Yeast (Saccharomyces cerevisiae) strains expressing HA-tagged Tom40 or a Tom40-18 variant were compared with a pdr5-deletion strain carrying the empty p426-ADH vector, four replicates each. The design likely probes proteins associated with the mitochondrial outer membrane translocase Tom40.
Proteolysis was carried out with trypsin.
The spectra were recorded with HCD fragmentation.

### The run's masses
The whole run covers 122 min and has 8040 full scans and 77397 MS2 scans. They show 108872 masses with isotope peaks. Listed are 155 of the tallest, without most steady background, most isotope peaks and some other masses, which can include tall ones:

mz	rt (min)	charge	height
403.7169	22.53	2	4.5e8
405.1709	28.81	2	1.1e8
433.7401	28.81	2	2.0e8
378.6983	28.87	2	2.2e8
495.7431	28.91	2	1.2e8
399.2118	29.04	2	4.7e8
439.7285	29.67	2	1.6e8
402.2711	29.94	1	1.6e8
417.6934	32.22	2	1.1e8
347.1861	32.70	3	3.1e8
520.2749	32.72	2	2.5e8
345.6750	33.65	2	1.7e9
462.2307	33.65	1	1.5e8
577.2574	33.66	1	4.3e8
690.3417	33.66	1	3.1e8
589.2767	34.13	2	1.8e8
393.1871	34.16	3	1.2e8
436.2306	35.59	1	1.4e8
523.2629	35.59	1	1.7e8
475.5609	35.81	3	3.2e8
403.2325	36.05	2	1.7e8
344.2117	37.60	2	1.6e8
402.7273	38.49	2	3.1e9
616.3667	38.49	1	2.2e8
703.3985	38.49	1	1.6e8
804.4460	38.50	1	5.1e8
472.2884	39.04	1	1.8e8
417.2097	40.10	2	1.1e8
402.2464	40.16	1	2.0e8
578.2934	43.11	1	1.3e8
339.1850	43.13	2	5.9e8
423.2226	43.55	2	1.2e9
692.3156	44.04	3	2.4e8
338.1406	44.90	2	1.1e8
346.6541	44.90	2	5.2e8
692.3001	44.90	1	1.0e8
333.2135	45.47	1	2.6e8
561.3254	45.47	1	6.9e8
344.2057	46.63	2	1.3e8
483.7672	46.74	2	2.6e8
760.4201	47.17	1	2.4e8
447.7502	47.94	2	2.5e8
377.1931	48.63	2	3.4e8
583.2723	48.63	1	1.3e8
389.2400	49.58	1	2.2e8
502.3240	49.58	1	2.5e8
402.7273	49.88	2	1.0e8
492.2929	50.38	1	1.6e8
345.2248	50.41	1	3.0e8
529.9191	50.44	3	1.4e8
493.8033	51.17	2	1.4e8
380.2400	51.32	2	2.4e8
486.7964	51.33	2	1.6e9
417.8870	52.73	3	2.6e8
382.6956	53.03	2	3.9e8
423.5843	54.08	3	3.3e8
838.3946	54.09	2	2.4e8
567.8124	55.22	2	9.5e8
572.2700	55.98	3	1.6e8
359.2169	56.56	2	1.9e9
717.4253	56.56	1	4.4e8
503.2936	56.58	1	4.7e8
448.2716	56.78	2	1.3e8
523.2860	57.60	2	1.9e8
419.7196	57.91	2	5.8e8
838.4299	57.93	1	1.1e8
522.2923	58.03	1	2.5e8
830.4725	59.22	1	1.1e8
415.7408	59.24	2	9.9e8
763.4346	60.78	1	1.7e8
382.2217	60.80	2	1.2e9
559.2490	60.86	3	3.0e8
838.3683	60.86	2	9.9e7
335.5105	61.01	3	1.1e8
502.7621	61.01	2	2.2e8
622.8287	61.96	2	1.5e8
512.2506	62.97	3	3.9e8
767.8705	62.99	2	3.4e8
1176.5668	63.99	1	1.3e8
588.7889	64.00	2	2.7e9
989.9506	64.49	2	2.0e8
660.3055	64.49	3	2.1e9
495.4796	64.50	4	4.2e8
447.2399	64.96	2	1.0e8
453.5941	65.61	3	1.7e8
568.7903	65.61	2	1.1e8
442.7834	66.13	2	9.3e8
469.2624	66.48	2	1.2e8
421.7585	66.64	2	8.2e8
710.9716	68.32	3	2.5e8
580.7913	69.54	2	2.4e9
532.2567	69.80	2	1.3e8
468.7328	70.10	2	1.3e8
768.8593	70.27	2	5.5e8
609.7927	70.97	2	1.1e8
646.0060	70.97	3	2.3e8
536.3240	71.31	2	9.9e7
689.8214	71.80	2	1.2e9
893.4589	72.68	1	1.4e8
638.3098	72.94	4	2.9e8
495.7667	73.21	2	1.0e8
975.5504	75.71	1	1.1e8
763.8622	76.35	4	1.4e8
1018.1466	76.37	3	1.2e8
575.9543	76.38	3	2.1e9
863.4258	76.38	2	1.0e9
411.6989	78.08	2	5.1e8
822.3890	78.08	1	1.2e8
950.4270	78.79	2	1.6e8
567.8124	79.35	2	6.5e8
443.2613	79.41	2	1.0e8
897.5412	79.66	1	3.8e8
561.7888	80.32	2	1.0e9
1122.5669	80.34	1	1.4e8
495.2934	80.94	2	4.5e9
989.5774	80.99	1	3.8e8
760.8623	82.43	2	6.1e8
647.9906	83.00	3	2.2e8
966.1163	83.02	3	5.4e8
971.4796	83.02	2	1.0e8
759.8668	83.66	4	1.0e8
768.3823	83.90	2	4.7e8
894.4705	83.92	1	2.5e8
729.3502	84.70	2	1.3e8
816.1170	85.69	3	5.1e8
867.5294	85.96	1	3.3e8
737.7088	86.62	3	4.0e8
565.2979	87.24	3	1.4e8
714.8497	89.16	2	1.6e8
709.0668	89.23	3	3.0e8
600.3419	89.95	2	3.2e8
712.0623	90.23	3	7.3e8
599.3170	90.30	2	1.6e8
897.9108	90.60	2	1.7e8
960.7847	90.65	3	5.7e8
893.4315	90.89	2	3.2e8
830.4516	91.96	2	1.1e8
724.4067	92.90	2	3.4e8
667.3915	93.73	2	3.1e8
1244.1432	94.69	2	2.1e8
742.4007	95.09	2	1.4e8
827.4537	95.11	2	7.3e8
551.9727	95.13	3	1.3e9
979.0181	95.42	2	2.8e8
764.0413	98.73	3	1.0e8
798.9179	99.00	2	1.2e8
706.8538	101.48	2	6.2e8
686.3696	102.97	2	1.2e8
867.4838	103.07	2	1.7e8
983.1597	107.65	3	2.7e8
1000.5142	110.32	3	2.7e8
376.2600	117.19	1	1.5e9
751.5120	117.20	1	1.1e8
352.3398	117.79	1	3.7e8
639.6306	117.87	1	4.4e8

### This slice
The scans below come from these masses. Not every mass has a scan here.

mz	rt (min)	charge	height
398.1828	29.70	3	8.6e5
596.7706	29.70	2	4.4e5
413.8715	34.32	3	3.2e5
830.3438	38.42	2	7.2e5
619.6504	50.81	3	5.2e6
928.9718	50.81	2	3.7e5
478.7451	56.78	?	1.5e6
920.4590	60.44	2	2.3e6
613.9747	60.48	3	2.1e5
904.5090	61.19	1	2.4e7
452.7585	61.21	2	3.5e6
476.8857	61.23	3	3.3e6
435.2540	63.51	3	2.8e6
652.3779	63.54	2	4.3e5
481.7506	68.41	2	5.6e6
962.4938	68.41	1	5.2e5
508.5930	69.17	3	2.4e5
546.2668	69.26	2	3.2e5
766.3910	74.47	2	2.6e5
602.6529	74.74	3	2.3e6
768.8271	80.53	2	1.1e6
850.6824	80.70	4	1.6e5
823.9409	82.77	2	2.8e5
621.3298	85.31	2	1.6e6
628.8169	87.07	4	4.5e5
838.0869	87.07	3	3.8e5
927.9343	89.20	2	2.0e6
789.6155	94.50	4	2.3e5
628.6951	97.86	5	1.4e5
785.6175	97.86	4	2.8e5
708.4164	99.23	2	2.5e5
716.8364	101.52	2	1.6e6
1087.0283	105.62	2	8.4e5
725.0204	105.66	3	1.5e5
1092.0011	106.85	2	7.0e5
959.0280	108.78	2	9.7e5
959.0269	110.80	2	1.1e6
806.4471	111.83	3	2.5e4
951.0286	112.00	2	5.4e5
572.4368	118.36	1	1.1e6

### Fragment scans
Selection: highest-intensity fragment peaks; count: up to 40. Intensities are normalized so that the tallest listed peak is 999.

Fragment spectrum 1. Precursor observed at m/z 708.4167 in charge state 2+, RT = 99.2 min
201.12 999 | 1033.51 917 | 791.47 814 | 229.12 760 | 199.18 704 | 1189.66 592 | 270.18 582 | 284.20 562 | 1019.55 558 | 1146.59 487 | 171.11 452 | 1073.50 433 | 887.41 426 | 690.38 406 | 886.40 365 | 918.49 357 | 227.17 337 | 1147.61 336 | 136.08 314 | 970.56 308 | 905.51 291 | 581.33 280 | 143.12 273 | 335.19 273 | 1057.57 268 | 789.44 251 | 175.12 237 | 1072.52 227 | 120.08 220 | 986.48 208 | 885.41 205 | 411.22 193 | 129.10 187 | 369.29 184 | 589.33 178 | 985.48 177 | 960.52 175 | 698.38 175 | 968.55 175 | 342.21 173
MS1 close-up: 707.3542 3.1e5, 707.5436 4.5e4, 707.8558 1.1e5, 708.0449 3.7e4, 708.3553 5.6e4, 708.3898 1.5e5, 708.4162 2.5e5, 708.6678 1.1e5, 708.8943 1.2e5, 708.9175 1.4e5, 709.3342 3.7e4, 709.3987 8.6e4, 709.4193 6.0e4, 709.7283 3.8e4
Fragment assignments: {"335.19": "y3 +TSK", "581.33": "y5 +FV", "791.47": "y7 +PI", "905.51": "y8 +N", "1019.55": "y9 +N", "1189.66": "y11 +GI", "227.17": "b2 +LL", "284.20": "b3 +G", "129.10": "y1-H2O", "199.18": "a2", "120.08": "immonium F"}
Best match: LLGINNPIFVTSK, 0.99
Apparently also in the isolation window: GIVLDEVTEVSVR, charge 2, m/z 708.39; its peaks: b2 171.11, y1 175.12, b3 270.18, y6 690.38, y7 789.44, y8 918.49, y9 1033.51, y10 1146.59

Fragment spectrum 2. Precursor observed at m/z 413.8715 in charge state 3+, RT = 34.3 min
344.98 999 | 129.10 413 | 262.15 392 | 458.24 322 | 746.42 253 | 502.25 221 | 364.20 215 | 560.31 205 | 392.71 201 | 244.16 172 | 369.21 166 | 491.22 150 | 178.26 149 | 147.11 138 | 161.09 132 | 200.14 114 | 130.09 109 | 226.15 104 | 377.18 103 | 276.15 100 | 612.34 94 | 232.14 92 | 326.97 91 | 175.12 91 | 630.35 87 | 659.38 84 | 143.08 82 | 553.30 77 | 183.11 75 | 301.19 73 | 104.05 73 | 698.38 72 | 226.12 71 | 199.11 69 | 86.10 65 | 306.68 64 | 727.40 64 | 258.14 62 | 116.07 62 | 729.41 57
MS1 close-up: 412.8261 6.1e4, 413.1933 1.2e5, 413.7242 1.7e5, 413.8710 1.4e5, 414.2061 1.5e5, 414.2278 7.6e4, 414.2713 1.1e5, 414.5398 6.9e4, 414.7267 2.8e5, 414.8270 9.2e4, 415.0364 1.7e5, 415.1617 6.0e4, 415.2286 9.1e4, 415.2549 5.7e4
Fragment assignments: {"147.11": "y1 +K", "560.31": "y5", "659.38": "y6 +V", "746.42": "y7 +S", "129.10": "y1-H2O", "130.09": "y1-NH3", "161.09": "a2", "104.05": "immonium M"}
Best match: TSSSMSVGNNKK, 0.90

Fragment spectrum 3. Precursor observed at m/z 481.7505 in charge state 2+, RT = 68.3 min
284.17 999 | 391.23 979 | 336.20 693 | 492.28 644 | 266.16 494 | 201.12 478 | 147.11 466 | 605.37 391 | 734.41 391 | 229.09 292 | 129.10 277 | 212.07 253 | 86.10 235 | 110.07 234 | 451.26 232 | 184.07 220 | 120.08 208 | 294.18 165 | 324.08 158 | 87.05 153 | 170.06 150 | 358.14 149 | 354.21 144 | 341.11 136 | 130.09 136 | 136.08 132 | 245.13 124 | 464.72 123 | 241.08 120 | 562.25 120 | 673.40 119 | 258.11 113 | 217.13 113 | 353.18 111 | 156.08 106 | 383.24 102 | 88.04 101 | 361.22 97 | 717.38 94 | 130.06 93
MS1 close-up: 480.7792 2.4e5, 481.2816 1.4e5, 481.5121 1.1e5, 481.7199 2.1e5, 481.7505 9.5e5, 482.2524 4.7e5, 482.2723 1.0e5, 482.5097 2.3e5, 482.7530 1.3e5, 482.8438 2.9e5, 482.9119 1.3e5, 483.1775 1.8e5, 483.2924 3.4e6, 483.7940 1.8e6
Fragment assignments: {"147.11": "y1 +K", "294.18": "y2 +F", "391.23": "y3 +P", "492.28": "y4 +T", "605.37": "y5 +I", "734.41": "y6 +E", "229.09": "b2 +NN", "358.14": "b3 +E", "129.10": "y1-H2O", "130.09": "y1-NH3", "717.38": "y6-NH3", "212.07": "b2-NH3", "341.11": "b3-NH3", "87.05": "a1", "217.13": "int PF-CO", "245.13": "int PF", "86.10": "immonium L/I", "120.08": "immonium F"}
Best match: NNEITPFK, 0.99

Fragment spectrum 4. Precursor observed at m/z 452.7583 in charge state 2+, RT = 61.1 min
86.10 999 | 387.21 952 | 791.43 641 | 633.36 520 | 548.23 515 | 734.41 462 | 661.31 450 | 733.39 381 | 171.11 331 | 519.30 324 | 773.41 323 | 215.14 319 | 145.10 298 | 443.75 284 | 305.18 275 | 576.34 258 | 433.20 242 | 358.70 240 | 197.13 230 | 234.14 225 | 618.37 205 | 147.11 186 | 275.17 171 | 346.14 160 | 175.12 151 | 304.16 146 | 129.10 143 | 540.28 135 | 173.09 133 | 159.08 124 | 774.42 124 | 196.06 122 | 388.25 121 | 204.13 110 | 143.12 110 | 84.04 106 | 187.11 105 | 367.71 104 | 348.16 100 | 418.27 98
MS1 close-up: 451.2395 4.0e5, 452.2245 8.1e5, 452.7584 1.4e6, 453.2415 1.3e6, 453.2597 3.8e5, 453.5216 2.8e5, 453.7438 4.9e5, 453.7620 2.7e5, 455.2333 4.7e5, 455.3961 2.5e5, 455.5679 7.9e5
Fragment assignments: {"147.11": "y1 +K", "234.14": "y2 +S", "305.18": "y3 +A", "418.27": "y4 +I", "576.34": "y6 +GT", "633.36": "y7 +G", "734.41": "y8 +T", "367.71": "y8++", "791.43": "y9 +G", "171.11": "b2 +LG", "129.10": "y1-H2O", "358.70": "y8-H2O++", "773.41": "y9-H2O", "387.21": "y9-H2O++", "143.12": "a2", "443.75": "precursor-H2O++", "159.08": "int GT", "197.13": "int TI-H2O", "215.14": "int TI", "86.10": "immonium L/I"}
Best match: LGTGGTIASK, 0.99

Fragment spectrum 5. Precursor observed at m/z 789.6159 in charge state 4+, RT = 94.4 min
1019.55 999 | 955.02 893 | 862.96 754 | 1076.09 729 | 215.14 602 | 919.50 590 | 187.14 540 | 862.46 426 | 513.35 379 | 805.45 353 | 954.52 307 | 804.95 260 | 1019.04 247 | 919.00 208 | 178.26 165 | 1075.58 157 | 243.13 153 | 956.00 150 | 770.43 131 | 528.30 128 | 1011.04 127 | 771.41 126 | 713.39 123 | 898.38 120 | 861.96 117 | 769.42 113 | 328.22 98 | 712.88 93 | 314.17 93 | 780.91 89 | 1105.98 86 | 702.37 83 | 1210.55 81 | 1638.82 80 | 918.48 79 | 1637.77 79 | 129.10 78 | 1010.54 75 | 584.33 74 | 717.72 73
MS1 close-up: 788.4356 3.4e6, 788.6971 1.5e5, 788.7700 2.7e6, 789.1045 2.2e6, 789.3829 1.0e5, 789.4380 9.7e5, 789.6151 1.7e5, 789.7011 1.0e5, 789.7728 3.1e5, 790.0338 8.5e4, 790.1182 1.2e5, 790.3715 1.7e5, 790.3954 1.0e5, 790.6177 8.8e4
Fragment assignments: {"898.38": "y14++", "1105.98": "y18++", "129.10": "y1-H2O"}
Best match: LKDWSAPFNSTIEM[+15.9949]TFHESQEFHETK, 0.60

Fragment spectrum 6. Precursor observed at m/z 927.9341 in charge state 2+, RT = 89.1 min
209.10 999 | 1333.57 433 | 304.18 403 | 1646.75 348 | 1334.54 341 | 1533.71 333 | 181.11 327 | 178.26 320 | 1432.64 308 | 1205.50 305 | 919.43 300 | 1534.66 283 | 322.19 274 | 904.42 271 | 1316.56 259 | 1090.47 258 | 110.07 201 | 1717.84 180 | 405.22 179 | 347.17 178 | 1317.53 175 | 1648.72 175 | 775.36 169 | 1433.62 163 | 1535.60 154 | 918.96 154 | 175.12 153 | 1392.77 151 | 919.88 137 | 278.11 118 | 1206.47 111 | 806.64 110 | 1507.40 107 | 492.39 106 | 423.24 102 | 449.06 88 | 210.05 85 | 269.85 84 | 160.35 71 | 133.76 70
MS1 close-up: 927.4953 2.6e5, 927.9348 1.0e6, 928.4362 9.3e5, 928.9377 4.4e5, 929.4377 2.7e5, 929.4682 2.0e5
Fragment assignments: no assignments
Best match: not identified

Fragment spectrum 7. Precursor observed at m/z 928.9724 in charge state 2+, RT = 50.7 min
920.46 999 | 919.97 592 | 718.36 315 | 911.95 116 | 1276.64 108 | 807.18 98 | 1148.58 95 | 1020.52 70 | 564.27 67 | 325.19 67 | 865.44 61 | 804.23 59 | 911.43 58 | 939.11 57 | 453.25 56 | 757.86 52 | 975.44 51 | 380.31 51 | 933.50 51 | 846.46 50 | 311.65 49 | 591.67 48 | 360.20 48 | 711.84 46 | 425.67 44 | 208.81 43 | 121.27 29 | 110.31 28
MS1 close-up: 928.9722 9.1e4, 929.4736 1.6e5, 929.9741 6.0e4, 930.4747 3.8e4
Fragment assignments: {"360.20": "y4", "718.36": "y7 +PNF", "846.46": "y8 +K", "933.50": "y9 +S", "1020.52": "y10 +S", "1148.58": "y11 +Q", "1276.64": "y12 +Q", "325.19": "b3 +QPV", "453.25": "b4 +Q", "564.27": "b5-NH3", "919.97": "precursor-H2O++", "920.46": "precursor-NH3++"}
Best match: QPVQQQQSSKPNFGAGR, 0.99

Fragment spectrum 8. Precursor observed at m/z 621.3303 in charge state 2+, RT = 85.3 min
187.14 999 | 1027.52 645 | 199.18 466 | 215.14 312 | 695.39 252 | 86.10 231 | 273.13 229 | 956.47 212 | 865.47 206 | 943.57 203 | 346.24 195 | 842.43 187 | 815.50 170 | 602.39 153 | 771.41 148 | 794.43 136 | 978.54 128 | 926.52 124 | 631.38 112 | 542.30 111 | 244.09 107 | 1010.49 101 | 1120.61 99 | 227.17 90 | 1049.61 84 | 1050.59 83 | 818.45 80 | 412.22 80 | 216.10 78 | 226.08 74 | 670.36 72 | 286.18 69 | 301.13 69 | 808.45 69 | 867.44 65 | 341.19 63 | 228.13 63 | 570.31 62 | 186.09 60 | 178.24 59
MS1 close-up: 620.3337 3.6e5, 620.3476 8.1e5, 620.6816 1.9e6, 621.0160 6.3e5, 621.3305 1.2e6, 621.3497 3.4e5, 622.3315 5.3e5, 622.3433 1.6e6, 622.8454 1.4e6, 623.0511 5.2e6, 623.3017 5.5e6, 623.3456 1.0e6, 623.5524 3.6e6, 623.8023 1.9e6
Fragment assignments: {"542.30": "y4", "670.36": "y5 +Q", "771.41": "y6 +T", "842.43": "y7 +A", "956.47": "y8 +N", "1027.52": "y9 +A", "215.14": "b2 +TI", "286.18": "b3 +A", "1010.49": "y9-NH3", "187.14": "a2", "186.09": "int AN", "86.10": "immonium L/I"}
Best match: TIANATQFFTK, 0.99

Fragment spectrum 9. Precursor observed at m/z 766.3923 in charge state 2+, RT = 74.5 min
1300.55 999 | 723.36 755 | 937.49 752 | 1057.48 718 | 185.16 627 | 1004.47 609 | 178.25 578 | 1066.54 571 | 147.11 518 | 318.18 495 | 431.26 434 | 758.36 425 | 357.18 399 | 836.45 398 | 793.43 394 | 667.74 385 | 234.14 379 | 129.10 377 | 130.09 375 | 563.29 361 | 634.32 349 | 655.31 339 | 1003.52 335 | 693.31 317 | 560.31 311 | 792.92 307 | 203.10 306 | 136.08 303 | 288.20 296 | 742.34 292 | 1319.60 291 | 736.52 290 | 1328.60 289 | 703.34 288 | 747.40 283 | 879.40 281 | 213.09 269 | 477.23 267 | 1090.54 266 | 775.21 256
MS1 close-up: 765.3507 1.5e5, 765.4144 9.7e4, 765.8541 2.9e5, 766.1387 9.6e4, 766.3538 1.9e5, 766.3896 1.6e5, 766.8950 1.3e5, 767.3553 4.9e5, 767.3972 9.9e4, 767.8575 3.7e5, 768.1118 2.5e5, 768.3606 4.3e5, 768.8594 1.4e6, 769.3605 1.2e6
Fragment assignments: {"147.11": "y1 +K", "563.29": "y4 +EC[+71.0371]I", "634.32": "y5 +A", "747.40": "y6 +L", "1003.52": "y9 +GAQ", "1090.54": "y10 +S", "1319.60": "y12 +DN", "129.10": "y1-H2O", "130.09": "y1-NH3", "185.16": "a2"}
Best match: VIDNSGAQLAEC[+71.0371]IK, 0.90

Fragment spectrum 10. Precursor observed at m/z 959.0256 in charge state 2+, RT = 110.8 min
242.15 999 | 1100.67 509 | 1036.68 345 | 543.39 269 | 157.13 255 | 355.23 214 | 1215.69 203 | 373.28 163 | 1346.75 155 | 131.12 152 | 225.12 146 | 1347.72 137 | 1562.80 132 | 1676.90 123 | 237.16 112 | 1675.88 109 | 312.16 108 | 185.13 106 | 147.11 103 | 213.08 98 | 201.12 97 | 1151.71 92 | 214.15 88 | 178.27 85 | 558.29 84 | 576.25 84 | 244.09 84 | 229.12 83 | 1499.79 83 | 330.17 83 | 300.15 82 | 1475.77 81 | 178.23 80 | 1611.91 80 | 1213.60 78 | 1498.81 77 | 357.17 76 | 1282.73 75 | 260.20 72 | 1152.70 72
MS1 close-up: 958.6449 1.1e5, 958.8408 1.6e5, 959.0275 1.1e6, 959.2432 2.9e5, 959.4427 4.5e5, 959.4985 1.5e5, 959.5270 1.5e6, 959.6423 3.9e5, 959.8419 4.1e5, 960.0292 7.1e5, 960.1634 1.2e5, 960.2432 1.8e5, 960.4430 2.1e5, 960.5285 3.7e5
Fragment assignments: {"147.11": "y1 +K", "260.20": "y2 +I", "373.28": "y3 +L", "543.39": "y5 +GI", "1100.67": "y10", "1215.69": "y11 +D", "1346.75": "y12 +M", "1475.77": "y13 +E", "1562.80": "y14 +S", "1675.88": "y15 +L", "242.15": "b2 +LQ", "355.23": "b3 +L", "1036.68": "y10-CH4SO", "1498.81": "y14-CH4SO", "1611.91": "y15-CH4SO", "225.12": "b2-NH3", "214.15": "a2", "201.12": "int LS"}
Best match: LQLSEMDPSM[+15.9949]LIGILIK, 0.99

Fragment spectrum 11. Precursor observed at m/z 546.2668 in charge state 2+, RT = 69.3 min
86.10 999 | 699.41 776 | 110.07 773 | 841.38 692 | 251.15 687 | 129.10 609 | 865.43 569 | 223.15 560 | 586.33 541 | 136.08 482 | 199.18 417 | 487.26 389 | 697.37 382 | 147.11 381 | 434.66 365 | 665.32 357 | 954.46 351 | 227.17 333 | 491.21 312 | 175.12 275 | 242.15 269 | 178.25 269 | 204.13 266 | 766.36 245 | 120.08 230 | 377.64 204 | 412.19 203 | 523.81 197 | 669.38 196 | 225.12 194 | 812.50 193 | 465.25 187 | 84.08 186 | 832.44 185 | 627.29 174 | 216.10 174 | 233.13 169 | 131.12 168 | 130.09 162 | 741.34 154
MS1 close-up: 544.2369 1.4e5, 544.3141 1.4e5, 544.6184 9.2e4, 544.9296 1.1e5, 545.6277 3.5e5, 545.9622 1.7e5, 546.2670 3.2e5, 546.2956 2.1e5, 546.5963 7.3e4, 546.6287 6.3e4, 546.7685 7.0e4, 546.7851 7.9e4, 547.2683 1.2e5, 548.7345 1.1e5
Fragment assignments: {"147.11": "y1 +K", "204.13": "y2 +G", "465.25": "y4 +NF", "233.13": "y4++", "841.38": "y7 +FND", "954.46": "y8 +L", "251.15": "b2 +HL", "627.29": "b5 +FND", "741.34": "b6 +N", "129.10": "y1-H2O", "130.09": "y1-NH3", "412.19": "y7-H2O++", "223.15": "a2", "84.08": "immonium K-NH3", "86.10": "immonium L/I", "110.07": "immonium H", "120.08": "immonium F"}
Best match: HLFNDNFGK, 0.99
Apparently also in the isolation window: LQM[+15.9949]EAPHIIVGTPGR, charge 3, m/z 545.63; its peaks: y1 175.12, b2 242.15, y5 487.26, y6 586.33, y7 699.41, y8 812.50

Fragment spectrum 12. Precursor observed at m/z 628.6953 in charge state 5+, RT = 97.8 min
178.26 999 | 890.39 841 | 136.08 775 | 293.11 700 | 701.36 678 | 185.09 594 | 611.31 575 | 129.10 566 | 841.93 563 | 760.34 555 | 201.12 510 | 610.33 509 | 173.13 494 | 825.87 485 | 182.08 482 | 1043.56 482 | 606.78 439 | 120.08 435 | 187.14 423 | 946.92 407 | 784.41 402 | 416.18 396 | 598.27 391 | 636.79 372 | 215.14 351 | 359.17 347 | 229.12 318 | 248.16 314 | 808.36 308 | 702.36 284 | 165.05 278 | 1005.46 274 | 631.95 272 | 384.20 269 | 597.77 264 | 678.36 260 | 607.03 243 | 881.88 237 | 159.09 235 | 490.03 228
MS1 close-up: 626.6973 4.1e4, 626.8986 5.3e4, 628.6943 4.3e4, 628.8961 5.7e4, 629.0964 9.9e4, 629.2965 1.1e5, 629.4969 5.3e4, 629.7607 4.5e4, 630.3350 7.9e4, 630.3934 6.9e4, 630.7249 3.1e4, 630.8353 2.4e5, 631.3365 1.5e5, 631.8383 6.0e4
Fragment assignments: {"248.16": "y2 +TK", "1005.46": "y8", "760.34": "y12++", "825.87": "y13++ +M", "890.39": "y14++ +E", "946.92": "y15++ +I", "701.36": "b6", "129.10": "y1-H2O", "881.88": "y14-NH3++", "359.17": "int PFN", "120.08": "immonium F", "159.09": "immonium W"}
Best match: LKDWSAPFNSTIEMTFHESQEFHETK, 0.90

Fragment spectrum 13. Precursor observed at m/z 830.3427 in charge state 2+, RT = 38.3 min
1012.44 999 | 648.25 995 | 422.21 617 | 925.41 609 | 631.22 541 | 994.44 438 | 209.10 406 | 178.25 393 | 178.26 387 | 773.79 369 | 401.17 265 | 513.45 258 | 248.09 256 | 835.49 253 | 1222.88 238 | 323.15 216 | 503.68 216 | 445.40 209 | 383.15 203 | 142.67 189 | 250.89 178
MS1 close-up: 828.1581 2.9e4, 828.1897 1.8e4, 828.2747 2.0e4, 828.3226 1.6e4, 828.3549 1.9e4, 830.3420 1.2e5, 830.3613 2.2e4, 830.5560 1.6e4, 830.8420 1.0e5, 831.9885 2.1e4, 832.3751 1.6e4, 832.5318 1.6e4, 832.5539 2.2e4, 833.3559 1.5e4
Fragment assignments: {"248.09": "y2 +ND", "648.25": "y6", "209.10": "b2 +AH", "323.15": "b3 +N", "422.21": "b4 +V", "925.41": "b9", "1012.44": "b10 +S", "631.22": "y6-NH3", "994.44": "b10-H2O", "401.17": "int PSTD"}
Best match: AHNVSTSNNSPSTDND, 0.90

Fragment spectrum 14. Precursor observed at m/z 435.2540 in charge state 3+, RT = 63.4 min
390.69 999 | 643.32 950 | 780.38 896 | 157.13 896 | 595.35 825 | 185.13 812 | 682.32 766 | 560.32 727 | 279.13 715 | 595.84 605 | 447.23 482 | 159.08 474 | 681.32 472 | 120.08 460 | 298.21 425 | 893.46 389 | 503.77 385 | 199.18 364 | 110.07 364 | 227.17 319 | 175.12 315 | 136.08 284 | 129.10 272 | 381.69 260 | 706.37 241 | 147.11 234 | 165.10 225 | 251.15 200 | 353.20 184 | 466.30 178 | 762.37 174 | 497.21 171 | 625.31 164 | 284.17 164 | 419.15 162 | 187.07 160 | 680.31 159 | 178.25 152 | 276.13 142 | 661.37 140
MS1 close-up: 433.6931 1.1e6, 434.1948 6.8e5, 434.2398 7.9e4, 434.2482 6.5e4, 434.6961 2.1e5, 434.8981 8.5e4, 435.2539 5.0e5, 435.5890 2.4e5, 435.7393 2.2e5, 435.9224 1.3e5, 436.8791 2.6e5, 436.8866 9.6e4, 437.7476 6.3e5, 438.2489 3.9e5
Fragment assignments: {"147.11": "y1 +K", "284.17": "y2 +H", "643.32": "y6", "780.38": "y7 +H", "390.69": "y7++", "893.46": "y8 +L", "447.23": "y8++", "503.77": "y9++ +L", "560.32": "y10++ +L", "595.84": "y11++ +A", "185.13": "b2 +LA", "298.21": "b3 +L", "129.10": "y1-H2O", "625.31": "y6-H2O", "762.37": "y7-H2O", "381.69": "y7-H2O++", "157.13": "a2", "199.18": "int LL-CO", "227.17": "int LL", "251.15": "int LH", "110.07": "immonium H"}
Best match: LALLLHGSQSHK, 0.99

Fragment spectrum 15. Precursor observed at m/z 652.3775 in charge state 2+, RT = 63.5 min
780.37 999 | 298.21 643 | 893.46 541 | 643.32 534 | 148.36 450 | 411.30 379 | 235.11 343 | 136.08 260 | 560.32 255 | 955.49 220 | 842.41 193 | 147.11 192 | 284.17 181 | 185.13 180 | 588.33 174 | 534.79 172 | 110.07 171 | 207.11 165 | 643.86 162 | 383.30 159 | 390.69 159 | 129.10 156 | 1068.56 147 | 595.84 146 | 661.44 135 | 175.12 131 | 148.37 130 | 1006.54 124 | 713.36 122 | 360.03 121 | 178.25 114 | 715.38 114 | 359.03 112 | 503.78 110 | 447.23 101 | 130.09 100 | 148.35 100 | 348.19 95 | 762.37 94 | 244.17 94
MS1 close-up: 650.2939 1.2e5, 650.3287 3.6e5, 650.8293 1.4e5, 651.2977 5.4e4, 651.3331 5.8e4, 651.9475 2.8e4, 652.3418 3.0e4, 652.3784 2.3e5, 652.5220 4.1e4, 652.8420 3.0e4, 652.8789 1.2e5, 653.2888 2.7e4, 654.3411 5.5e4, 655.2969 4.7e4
Same neutral mass as scan 14, at another charge and at about the same time. Recurring here: that scan's y6, y7, y7++, y8, y8++, y9++, y10++ and y11++.
Fragment assignments: {"147.11": "y1 +K", "284.17": "y2 +H", "643.32": "y6", "780.37": "y7 +H", "390.69": "y7++", "893.46": "y8 +L", "447.23": "y8++", "1006.54": "y9 +L", "503.78": "y9++", "560.32": "y10++ +L", "595.84": "y11++ +A", "185.13": "b2 +LA", "298.21": "b3 +L", "411.30": "b4 +L", "661.44": "b6 +LH", "129.10": "y1-H2O", "130.09": "y1-NH3", "762.37": "y7-H2O", "383.30": "a4", "643.86": "precursor-NH3++", "110.07": "immonium H"}
Best match: LALLLHGSQSHK, 0.99
Apparently also in the isolation window: AYIIEHSINDK, charge 2, m/z 651.84; its peaks: b2 235.11, b3 348.19, y6 713.36, y8 955.49, y9 1068.56

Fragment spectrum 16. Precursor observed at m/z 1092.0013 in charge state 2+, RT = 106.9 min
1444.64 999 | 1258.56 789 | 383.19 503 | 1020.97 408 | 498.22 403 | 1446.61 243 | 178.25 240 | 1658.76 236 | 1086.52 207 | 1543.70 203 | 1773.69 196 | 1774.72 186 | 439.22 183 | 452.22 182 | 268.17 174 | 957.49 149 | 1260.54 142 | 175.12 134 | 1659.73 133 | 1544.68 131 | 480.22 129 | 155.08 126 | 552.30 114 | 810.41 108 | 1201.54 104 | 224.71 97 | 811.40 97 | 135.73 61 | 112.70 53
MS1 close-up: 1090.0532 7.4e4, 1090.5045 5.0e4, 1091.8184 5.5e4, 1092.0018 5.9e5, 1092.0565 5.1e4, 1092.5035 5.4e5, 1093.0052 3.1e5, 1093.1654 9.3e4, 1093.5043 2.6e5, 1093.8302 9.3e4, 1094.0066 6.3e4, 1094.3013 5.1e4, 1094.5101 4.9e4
Fragment assignments: {"175.12": "y1 +R", "439.22": "y3 +YT", "552.30": "y4 +L", "810.41": "y6 +EE", "1086.52": "y8 +EF", "1201.54": "y9 +D", "1258.56": "y10 +G", "1444.64": "y11 +W", "1543.70": "y12 +V", "1658.76": "y13 +D", "1020.97": "y17++", "155.08": "int PG", "268.17": "int PGL", "383.19": "int PGLD", "498.22": "int PGLDD"}
Best match: AAPGLDDVWGDEFEELYTR, 0.99

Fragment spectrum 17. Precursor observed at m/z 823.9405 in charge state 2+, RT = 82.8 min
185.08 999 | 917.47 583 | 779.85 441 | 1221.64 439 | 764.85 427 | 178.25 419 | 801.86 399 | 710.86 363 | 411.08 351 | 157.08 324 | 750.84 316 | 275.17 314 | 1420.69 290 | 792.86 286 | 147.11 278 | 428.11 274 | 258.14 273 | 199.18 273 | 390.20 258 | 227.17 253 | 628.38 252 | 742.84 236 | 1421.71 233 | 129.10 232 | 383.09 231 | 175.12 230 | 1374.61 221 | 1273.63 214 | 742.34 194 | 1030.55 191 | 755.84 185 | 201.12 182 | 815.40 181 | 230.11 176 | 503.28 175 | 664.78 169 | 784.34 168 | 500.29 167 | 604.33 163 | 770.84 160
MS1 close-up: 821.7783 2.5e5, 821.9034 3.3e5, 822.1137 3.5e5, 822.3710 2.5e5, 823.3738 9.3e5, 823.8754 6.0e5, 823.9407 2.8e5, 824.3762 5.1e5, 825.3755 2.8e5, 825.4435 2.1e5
Fragment assignments: {"175.12": "y1 +R", "500.29": "y4 +PID", "628.38": "y5 +K", "917.47": "y8 +SSD", "1030.55": "y9 +I", "1273.63": "y12 +GDA", "1420.69": "y13 +F", "710.86": "y13++", "227.17": "b2 +IL", "199.18": "a2"}
Best match: ILFGDAISSDKPIDR, 0.99

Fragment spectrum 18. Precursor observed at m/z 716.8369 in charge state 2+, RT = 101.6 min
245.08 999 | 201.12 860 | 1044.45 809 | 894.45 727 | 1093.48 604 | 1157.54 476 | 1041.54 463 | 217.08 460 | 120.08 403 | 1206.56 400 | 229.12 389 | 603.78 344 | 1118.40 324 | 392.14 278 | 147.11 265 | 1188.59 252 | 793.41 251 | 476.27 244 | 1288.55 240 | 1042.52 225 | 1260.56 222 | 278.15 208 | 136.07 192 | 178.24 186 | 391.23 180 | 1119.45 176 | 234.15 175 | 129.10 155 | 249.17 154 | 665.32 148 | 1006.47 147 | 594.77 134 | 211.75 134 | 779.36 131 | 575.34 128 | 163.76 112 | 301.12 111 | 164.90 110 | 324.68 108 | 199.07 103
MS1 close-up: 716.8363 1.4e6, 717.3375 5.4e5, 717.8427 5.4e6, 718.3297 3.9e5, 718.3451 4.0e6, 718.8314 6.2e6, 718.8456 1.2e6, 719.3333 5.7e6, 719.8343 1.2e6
Fragment assignments: {"147.11": "y1 +K", "234.15": "y2 +S", "476.27": "y4 +LE", "575.34": "y5 +V", "793.41": "y7 +SM", "894.45": "y8 +T", "1041.54": "y9 +F", "1188.59": "y10 +F", "245.08": "b2 +DE", "392.14": "b3 +F", "129.10": "y1-H2O", "217.08": "a2", "120.08": "immonium F"}
Best match: DEFFTSMVLESK, 0.99

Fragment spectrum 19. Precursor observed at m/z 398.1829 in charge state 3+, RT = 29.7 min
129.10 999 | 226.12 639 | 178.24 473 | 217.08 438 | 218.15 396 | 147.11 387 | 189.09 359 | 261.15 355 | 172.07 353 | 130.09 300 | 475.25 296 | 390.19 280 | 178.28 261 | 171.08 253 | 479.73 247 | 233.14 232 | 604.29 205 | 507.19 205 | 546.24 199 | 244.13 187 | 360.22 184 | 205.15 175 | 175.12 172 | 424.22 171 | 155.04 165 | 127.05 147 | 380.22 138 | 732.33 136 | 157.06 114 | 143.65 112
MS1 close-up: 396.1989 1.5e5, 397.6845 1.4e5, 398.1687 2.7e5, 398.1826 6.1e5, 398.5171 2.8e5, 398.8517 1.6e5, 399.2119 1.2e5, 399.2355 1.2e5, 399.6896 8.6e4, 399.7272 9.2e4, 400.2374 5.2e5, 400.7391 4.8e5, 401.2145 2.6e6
Fragment assignments: {"147.11": "y1 +K", "261.15": "y2 +N", "360.22": "y3 +V", "475.25": "y4 +D", "604.29": "y5 +E", "424.22": "y7++ +DK", "546.24": "y9++ +DE", "217.08": "b2 +TD", "129.10": "y1-H2O", "130.09": "y1-NH3", "244.13": "y2-NH3", "479.73": "y8-H2O++", "189.09": "a2"}
Best match: TDEDKEDVNK, 0.99

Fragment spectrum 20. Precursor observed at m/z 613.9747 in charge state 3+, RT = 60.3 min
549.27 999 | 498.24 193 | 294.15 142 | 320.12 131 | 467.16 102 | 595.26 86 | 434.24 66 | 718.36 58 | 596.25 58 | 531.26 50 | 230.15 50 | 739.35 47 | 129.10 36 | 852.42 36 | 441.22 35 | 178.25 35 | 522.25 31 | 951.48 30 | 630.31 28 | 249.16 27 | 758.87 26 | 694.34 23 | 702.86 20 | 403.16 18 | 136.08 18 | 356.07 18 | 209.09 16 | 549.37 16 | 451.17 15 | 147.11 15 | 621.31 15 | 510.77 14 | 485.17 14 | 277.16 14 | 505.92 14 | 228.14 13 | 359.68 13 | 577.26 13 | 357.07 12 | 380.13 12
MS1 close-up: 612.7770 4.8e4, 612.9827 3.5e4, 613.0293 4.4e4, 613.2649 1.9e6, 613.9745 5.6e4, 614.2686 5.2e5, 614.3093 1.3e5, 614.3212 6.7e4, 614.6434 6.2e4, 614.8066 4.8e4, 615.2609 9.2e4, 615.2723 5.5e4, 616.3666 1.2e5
Fragment assignments: {"621.31": "y6", "718.36": "y7 +P", "359.68": "y7++", "510.77": "y10++ +SSK", "702.86": "y13++ +QQQ", "209.09": "b2 +[-17.0265]-QP", "630.31": "y12-NH3++", "694.34": "y13-NH3++"}
Best match: [-17.0265]-QPVQQQQSSKPNFGAGR, 0.90

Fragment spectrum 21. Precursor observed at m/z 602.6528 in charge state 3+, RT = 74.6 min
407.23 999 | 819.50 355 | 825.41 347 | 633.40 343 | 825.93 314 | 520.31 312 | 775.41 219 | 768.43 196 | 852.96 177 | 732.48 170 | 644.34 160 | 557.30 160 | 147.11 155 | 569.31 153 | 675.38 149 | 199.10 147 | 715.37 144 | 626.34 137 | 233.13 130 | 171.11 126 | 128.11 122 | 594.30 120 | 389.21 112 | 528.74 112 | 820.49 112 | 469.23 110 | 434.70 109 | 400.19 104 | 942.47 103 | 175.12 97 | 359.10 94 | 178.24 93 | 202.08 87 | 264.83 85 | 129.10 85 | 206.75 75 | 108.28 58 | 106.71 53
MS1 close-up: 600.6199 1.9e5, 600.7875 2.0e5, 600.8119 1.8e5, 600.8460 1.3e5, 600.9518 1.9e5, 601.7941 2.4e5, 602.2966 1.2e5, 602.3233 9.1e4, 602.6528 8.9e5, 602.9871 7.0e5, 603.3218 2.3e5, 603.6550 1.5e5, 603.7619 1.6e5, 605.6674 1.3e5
Fragment assignments: {"147.11": "y1 +K", "407.23": "y3 +PY", "520.31": "y4 +L", "633.40": "y5 +I", "819.50": "y7 +SV", "852.96": "y15++", "199.10": "b2 +TP", "400.19": "b7++", "129.10": "y1-H2O", "434.70": "b8-H2O++", "528.74": "b10-H2O++", "171.11": "a2"}
Best match: TPYVHSNSTSVILPYK, 0.99

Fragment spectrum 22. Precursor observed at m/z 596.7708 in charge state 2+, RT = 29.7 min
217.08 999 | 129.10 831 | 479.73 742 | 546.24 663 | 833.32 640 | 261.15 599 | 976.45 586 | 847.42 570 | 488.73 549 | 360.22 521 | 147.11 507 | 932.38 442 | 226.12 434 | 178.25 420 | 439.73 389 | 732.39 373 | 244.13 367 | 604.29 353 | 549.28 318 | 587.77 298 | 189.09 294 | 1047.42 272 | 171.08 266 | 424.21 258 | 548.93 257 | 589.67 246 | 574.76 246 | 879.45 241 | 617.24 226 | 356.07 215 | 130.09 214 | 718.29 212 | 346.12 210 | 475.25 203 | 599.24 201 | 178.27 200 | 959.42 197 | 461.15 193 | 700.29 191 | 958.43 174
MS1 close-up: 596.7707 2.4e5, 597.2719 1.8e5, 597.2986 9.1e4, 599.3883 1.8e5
Same neutral mass as scan 19, in a different charge state and at about the same time. The peaks in common include that scan's b2, y1, y2, y3, y4, y5, y7++ and y9++.
Fragment assignments: {"147.11": "y1 +K", "261.15": "y2 +N", "360.22": "y3 +V", "475.25": "y4 +D", "604.29": "y5 +E", "732.39": "y6 +K", "847.42": "y7 +D", "424.21": "y7++", "976.45": "y8 +E", "488.73": "y8++", "546.24": "y9++ +D", "217.08": "b2 +TD", "346.12": "b3 +E", "461.15": "b4 +D", "718.29": "b6 +KE", "833.32": "b7 +D", "932.38": "b8 +V", "129.10": "y1-H2O", "130.09": "y1-NH3", "244.13": "y2-NH3", "958.43": "y8-H2O", "959.42": "y8-NH3", "479.73": "y8-H2O++", "700.29": "b6-H2O", "189.09": "a2", "587.77": "precursor-H2O++"}
Best match: TDEDKEDVNK, 0.99

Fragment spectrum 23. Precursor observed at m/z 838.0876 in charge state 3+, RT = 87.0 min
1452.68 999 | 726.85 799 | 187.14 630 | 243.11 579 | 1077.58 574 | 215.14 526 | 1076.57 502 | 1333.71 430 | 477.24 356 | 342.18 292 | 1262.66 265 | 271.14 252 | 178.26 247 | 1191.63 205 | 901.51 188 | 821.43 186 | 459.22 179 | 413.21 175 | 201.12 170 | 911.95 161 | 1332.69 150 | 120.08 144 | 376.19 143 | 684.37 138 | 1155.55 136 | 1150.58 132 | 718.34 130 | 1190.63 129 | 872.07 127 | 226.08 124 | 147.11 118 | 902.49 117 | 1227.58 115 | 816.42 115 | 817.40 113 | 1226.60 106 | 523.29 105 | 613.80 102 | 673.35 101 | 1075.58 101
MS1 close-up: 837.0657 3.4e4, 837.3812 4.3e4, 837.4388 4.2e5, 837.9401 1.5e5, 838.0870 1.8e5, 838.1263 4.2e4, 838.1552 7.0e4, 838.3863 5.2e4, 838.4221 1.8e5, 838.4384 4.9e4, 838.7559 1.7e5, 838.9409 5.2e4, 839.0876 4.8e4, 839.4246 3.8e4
Fragment assignments: {"147.11": "y1 +K", "413.21": "y3 +HE", "684.37": "y6 +ASI", "821.43": "y7 +H", "1155.55": "y10 +GNY", "1226.60": "y11 +A", "613.80": "y11++", "1452.68": "y13 +PE", "726.85": "y13++", "215.14": "b2 +TL", "477.24": "b4 +FD", "718.34": "y13-NH3++", "459.22": "b4-H2O", "673.35": "b6-H2O", "187.14": "a2", "201.12": "int TV", "243.11": "int AGN", "271.14": "int VNG", "376.19": "int LFD", "120.08": "immonium F"}
Best match: TLFDITVNGVPEAGNYHASIHEK, 0.90

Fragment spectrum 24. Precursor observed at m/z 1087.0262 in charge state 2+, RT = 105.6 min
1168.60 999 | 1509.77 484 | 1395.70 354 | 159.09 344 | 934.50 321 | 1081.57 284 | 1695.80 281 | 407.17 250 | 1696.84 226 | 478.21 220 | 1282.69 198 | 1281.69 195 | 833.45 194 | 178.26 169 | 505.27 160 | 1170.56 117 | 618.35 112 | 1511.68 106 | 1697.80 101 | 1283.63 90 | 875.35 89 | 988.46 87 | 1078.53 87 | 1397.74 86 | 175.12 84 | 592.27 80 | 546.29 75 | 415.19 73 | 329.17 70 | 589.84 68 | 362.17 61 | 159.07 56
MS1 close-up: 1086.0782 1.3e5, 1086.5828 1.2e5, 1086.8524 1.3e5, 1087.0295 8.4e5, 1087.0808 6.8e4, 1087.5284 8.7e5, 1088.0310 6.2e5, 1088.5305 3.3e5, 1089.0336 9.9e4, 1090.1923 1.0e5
Fragment assignments: {"175.12": "y1 +R", "505.27": "y4 +TQT", "618.35": "y5 +L", "833.45": "y7 +SQ", "934.50": "y8 +T", "1081.57": "y9 +F", "1168.60": "y10 +S", "1281.69": "y11 +I", "1509.77": "y13 +NN", "407.17": "b3 +YGW", "478.21": "b4 +A", "875.35": "b7-NH3", "1078.53": "precursor-NH3++", "159.09": "immonium W", "1282.69": "y11 iso1"}
Best match: YGWAWNNISFTSQLTQTR, 0.99

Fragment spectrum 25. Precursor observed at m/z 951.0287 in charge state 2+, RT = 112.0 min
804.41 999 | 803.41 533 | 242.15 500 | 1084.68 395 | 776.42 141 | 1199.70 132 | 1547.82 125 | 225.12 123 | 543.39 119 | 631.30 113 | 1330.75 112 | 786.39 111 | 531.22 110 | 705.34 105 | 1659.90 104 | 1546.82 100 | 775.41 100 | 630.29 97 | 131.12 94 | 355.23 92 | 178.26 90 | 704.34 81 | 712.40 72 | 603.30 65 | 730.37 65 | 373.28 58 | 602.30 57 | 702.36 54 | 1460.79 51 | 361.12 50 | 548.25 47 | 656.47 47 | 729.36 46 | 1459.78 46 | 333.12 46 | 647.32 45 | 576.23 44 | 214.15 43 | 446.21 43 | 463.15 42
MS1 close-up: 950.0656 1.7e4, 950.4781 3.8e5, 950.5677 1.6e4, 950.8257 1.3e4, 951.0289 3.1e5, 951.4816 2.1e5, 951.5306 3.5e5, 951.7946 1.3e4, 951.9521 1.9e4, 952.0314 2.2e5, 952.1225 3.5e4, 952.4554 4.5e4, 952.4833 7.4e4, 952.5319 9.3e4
Relative to scan 10, this peptide measures about 15.99 Da lighter. Shared peaks include that scan's b2, b3, y3 and y5. Shifted by that mass: that scan's y10 to 1084.68, y11 to 1199.70, y12 to 1330.75, y13 to 1459.78, y14 to 1546.82.
Fragment assignments: {"373.28": "y3 +LIK", "543.39": "y5 +GI", "656.47": "y6 +I", "1084.68": "y10", "1199.70": "y11 +D", "1330.75": "y12 +M", "1459.78": "y13 +E", "1546.82": "y14 +S", "1659.90": "y15 +L", "242.15": "b2 +LQ", "355.23": "b3 +L", "225.12": "b2-NH3", "214.15": "a2", "463.15": "int SEMD", "1460.79": "y13 iso1", "1547.82": "y14 iso1"}
Best match: LQLSEMDPSMLIGILIK, 0.99

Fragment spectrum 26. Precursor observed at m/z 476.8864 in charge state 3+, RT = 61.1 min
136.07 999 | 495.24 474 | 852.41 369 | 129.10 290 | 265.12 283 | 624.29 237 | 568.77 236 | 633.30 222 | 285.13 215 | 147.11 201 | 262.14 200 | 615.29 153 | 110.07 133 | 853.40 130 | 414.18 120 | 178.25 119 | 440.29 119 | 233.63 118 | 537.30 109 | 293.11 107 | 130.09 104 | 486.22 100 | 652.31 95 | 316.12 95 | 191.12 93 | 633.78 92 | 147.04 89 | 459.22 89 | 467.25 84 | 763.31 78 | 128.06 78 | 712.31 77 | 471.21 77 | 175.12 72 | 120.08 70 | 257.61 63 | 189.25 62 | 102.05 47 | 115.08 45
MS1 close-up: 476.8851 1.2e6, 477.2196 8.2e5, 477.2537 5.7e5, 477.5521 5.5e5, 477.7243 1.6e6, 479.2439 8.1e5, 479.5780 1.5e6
Fragment assignments: {"147.11": "y1 +K", "262.14": "y2 +D", "537.30": "y4 +FK", "852.41": "y7 +GEE", "495.24": "y8++ +H", "568.77": "y9++ +F", "633.30": "y10++ +E", "293.11": "b2 +YE", "763.31": "b6", "129.10": "y1-H2O", "130.09": "y1-NH3", "486.22": "y8-H2O++", "624.29": "y10-H2O++", "265.12": "a2", "471.21": "precursor-NH3+++", "285.13": "int FH", "414.18": "int EFH", "102.05": "immonium E", "110.07": "immonium H", "120.08": "immonium F", "136.07": "immonium Y"}
Best match: YEFHGEEFKDK, 0.99

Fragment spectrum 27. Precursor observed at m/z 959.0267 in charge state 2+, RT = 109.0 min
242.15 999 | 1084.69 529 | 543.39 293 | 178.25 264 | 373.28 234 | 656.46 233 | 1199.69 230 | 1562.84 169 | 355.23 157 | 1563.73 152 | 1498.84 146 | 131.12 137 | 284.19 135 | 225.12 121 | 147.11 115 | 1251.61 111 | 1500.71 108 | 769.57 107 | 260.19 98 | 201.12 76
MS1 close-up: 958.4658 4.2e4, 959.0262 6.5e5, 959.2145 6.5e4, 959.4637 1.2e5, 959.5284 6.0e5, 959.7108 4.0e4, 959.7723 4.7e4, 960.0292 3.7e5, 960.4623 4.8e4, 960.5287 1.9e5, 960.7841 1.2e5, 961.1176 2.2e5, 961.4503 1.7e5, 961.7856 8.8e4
The same precursor as scan 10, but 2 min earlier. A modification may sit on another residue here, which would move the fragments between the two sites. Shared peaks include scan 10's b2, b3, y1, y2, y3 and y5.
Fragment assignments: {"147.11": "y1 +K", "260.19": "y2 +I", "373.28": "y3 +L", "543.39": "y5 +GI", "656.46": "y6 +I", "769.57": "y7 +L", "1084.69": "y10 +PSM", "1199.69": "y11 +D", "1562.84": "y14 +SEM[+15.9949]", "242.15": "b2 +LQ", "355.23": "b3 +L", "225.12": "b2-NH3"}
Best match: LQLSEM[+15.9949]DPSMLIGILIK, 0.99

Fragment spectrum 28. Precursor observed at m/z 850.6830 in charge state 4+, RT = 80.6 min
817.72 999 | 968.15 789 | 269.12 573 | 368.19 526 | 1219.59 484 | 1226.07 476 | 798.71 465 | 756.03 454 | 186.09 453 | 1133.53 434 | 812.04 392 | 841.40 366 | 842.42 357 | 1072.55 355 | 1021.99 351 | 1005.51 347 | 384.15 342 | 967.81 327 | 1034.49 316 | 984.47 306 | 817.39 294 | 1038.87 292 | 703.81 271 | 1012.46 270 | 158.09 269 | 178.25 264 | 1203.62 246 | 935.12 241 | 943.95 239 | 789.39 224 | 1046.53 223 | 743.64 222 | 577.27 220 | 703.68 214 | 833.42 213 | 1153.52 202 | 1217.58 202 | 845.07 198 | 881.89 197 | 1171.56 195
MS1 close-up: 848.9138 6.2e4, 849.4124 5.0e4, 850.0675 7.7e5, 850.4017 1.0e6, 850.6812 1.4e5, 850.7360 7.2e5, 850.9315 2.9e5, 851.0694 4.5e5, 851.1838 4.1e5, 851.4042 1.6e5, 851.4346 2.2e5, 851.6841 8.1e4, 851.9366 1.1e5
Fragment assignments: {"842.42": "y7", "1153.52": "y9 +C[+71.0371]H", "577.27": "y9++", "789.39": "y13++", "1021.99": "y18++", "1219.59": "y22++", "967.81": "y26+++", "1005.51": "y27+++ +I", "186.09": "b2 +NA", "1133.53": "y20-H2O++", "269.12": "b3-H2O", "368.19": "b4-H2O", "158.09": "a2", "968.15": "y26+++ iso1"}
Best match: NATVIVLNHPGQISAGYSPVLDC[+71.0371]HTAHIAC[+71.0371]R, 0.90

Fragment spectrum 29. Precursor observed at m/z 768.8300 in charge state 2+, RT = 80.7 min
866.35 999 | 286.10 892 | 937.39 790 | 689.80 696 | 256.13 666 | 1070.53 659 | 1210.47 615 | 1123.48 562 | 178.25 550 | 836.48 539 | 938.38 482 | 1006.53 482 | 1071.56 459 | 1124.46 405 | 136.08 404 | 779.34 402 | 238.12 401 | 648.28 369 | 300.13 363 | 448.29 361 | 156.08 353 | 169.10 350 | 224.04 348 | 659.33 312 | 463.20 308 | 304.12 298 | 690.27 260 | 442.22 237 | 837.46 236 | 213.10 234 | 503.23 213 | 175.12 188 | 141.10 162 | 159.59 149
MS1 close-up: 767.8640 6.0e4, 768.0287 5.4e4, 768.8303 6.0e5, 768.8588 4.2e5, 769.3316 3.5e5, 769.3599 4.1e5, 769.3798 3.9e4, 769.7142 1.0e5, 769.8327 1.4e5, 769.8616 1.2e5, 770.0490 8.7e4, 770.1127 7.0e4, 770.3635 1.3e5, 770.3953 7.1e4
Fragment assignments: {"156.08": "y1 +H", "213.10": "y2 +G", "300.13": "y3 +S", "463.20": "y4 +Y", "648.28": "y6 +NA", "866.35": "y8 +SM", "937.39": "y9 +A", "1123.48": "y10 +W", "1210.47": "y11 +S", "689.80": "y13++ +PA", "256.13": "b3 +GTP", "238.12": "b3-H2O", "141.10": "int PA-CO", "169.10": "int PA", "136.08": "immonium Y"}
Best match: GTPASWASMNAYSGH, 0.99

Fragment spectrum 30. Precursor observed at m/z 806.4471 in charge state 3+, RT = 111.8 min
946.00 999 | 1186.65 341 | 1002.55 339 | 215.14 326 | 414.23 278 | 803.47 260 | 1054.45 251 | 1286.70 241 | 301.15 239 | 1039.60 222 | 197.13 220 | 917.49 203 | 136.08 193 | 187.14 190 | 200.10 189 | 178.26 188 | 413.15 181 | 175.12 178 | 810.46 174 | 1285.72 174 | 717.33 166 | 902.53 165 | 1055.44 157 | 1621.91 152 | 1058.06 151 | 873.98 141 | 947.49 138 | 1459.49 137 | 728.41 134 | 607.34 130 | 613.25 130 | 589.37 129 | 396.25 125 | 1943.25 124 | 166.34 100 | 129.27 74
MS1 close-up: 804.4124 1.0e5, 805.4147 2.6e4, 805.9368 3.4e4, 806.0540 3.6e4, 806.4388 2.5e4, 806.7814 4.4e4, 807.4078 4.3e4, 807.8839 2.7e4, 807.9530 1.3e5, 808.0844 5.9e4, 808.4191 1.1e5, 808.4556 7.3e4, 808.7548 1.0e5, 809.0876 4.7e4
Fragment assignments: {"175.12": "y1 +R", "589.37": "y5", "803.47": "y7 +VD", "902.53": "y8 +V", "1186.65": "y10 +FH", "1285.72": "y11 +V", "728.41": "y13++ +GL", "873.98": "y16++ +GAY", "917.49": "y17++ +S", "946.00": "y18++ +G", "1002.55": "y19++ +I", "215.14": "b2 +IT", "414.23": "b4 +AQ", "1058.06": "y20-NH3++", "197.13": "b2-H2O", "187.14": "a2", "200.10": "int AQ", "301.15": "int TAQ", "136.08": "immonium Y"}
Best match: ITAQIGSGAYGLVFHVVDILTSR, 0.99

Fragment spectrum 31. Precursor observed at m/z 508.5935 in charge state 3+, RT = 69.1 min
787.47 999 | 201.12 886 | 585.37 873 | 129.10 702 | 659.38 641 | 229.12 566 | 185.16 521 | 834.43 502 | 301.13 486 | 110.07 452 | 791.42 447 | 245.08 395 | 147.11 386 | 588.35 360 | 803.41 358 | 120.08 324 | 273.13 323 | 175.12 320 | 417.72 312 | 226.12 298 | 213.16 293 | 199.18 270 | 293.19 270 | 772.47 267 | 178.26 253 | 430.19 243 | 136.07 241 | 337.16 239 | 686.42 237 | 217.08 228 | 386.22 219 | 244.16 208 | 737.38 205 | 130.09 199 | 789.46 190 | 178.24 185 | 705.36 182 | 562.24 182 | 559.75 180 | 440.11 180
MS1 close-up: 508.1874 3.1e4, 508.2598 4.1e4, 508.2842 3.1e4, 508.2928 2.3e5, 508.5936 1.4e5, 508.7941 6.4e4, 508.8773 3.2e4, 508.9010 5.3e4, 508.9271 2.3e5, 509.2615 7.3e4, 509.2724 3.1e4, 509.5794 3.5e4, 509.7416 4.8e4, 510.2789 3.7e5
Fragment assignments: {"147.11": "y1 +K", "737.38": "y6", "834.43": "y7 +P", "417.72": "y7++", "301.13": "b2 +HY", "562.24": "b4 +FN", "129.10": "y1-H2O", "130.09": "y1-NH3", "430.19": "b3-H2O", "337.16": "b5-NH3++", "273.13": "a2", "110.07": "immonium H", "120.08": "immonium F", "136.07": "immonium Y"}
Best match: HYFNKPSQDLFK, 0.90

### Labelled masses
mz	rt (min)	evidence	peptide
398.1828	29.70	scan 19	TDEDKEDVNK
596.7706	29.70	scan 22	TDEDKEDVNK
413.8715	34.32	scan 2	TSSSMSVGNNKK
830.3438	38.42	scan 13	AHNVSTSNNSPSTDND
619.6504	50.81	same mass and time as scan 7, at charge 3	QPVQQQQSSKPNFGAGR
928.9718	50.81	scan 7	QPVQQQQSSKPNFGAGR
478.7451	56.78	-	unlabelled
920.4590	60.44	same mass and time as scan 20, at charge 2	[-17.0265]-QPVQQQQSSKPNFGAGR
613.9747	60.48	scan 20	[-17.0265]-QPVQQQQSSKPNFGAGR
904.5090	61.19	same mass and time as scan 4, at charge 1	LGTGGTIASK
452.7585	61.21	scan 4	LGTGGTIASK
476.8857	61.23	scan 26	YEFHGEEFKDK
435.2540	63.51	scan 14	LALLLHGSQSHK
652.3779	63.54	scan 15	LALLLHGSQSHK
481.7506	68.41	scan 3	NNEITPFK
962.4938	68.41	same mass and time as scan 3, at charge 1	NNEITPFK
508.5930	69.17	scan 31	HYFNKPSQDLFK
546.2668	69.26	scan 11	HLFNDNFGK
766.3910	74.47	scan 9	VIDNSGAQLAEC[+71.0371]IK
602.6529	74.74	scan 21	TPYVHSNSTSVILPYK
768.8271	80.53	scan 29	GTPASWASMNAYSGH
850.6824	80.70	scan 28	NATVIVLNHPGQISAGYSPVLDC[+71.0371]HTAHIAC[+71.0371]R
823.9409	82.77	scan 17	ILFGDAISSDKPIDR
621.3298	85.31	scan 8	TIANATQFFTK
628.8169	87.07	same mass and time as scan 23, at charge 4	TLFDITVNGVPEAGNYHASIHEK
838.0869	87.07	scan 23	TLFDITVNGVPEAGNYHASIHEK
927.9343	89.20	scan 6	unlabelled
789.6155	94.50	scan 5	LKDWSAPFNSTIEM[+15.9949]TFHESQEFHETK (uncertain)
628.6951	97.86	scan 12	LKDWSAPFNSTIEMTFHESQEFHETK
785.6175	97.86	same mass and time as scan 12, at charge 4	LKDWSAPFNSTIEMTFHESQEFHETK
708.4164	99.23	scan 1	LLGINNPIFVTSK
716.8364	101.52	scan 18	DEFFTSMVLESK
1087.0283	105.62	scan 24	YGWAWNNISFTSQLTQTR
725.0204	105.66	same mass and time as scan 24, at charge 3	YGWAWNNISFTSQLTQTR
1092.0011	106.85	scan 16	AAPGLDDVWGDEFEELYTR
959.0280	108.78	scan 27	LQLSEM[+15.9949]DPSMLIGILIK
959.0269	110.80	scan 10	LQLSEMDPSM[+15.9949]LIGILIK
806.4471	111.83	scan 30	ITAQIGSGAYGLVFHVVDILTSR
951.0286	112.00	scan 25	LQLSEMDPSMLIGILIK
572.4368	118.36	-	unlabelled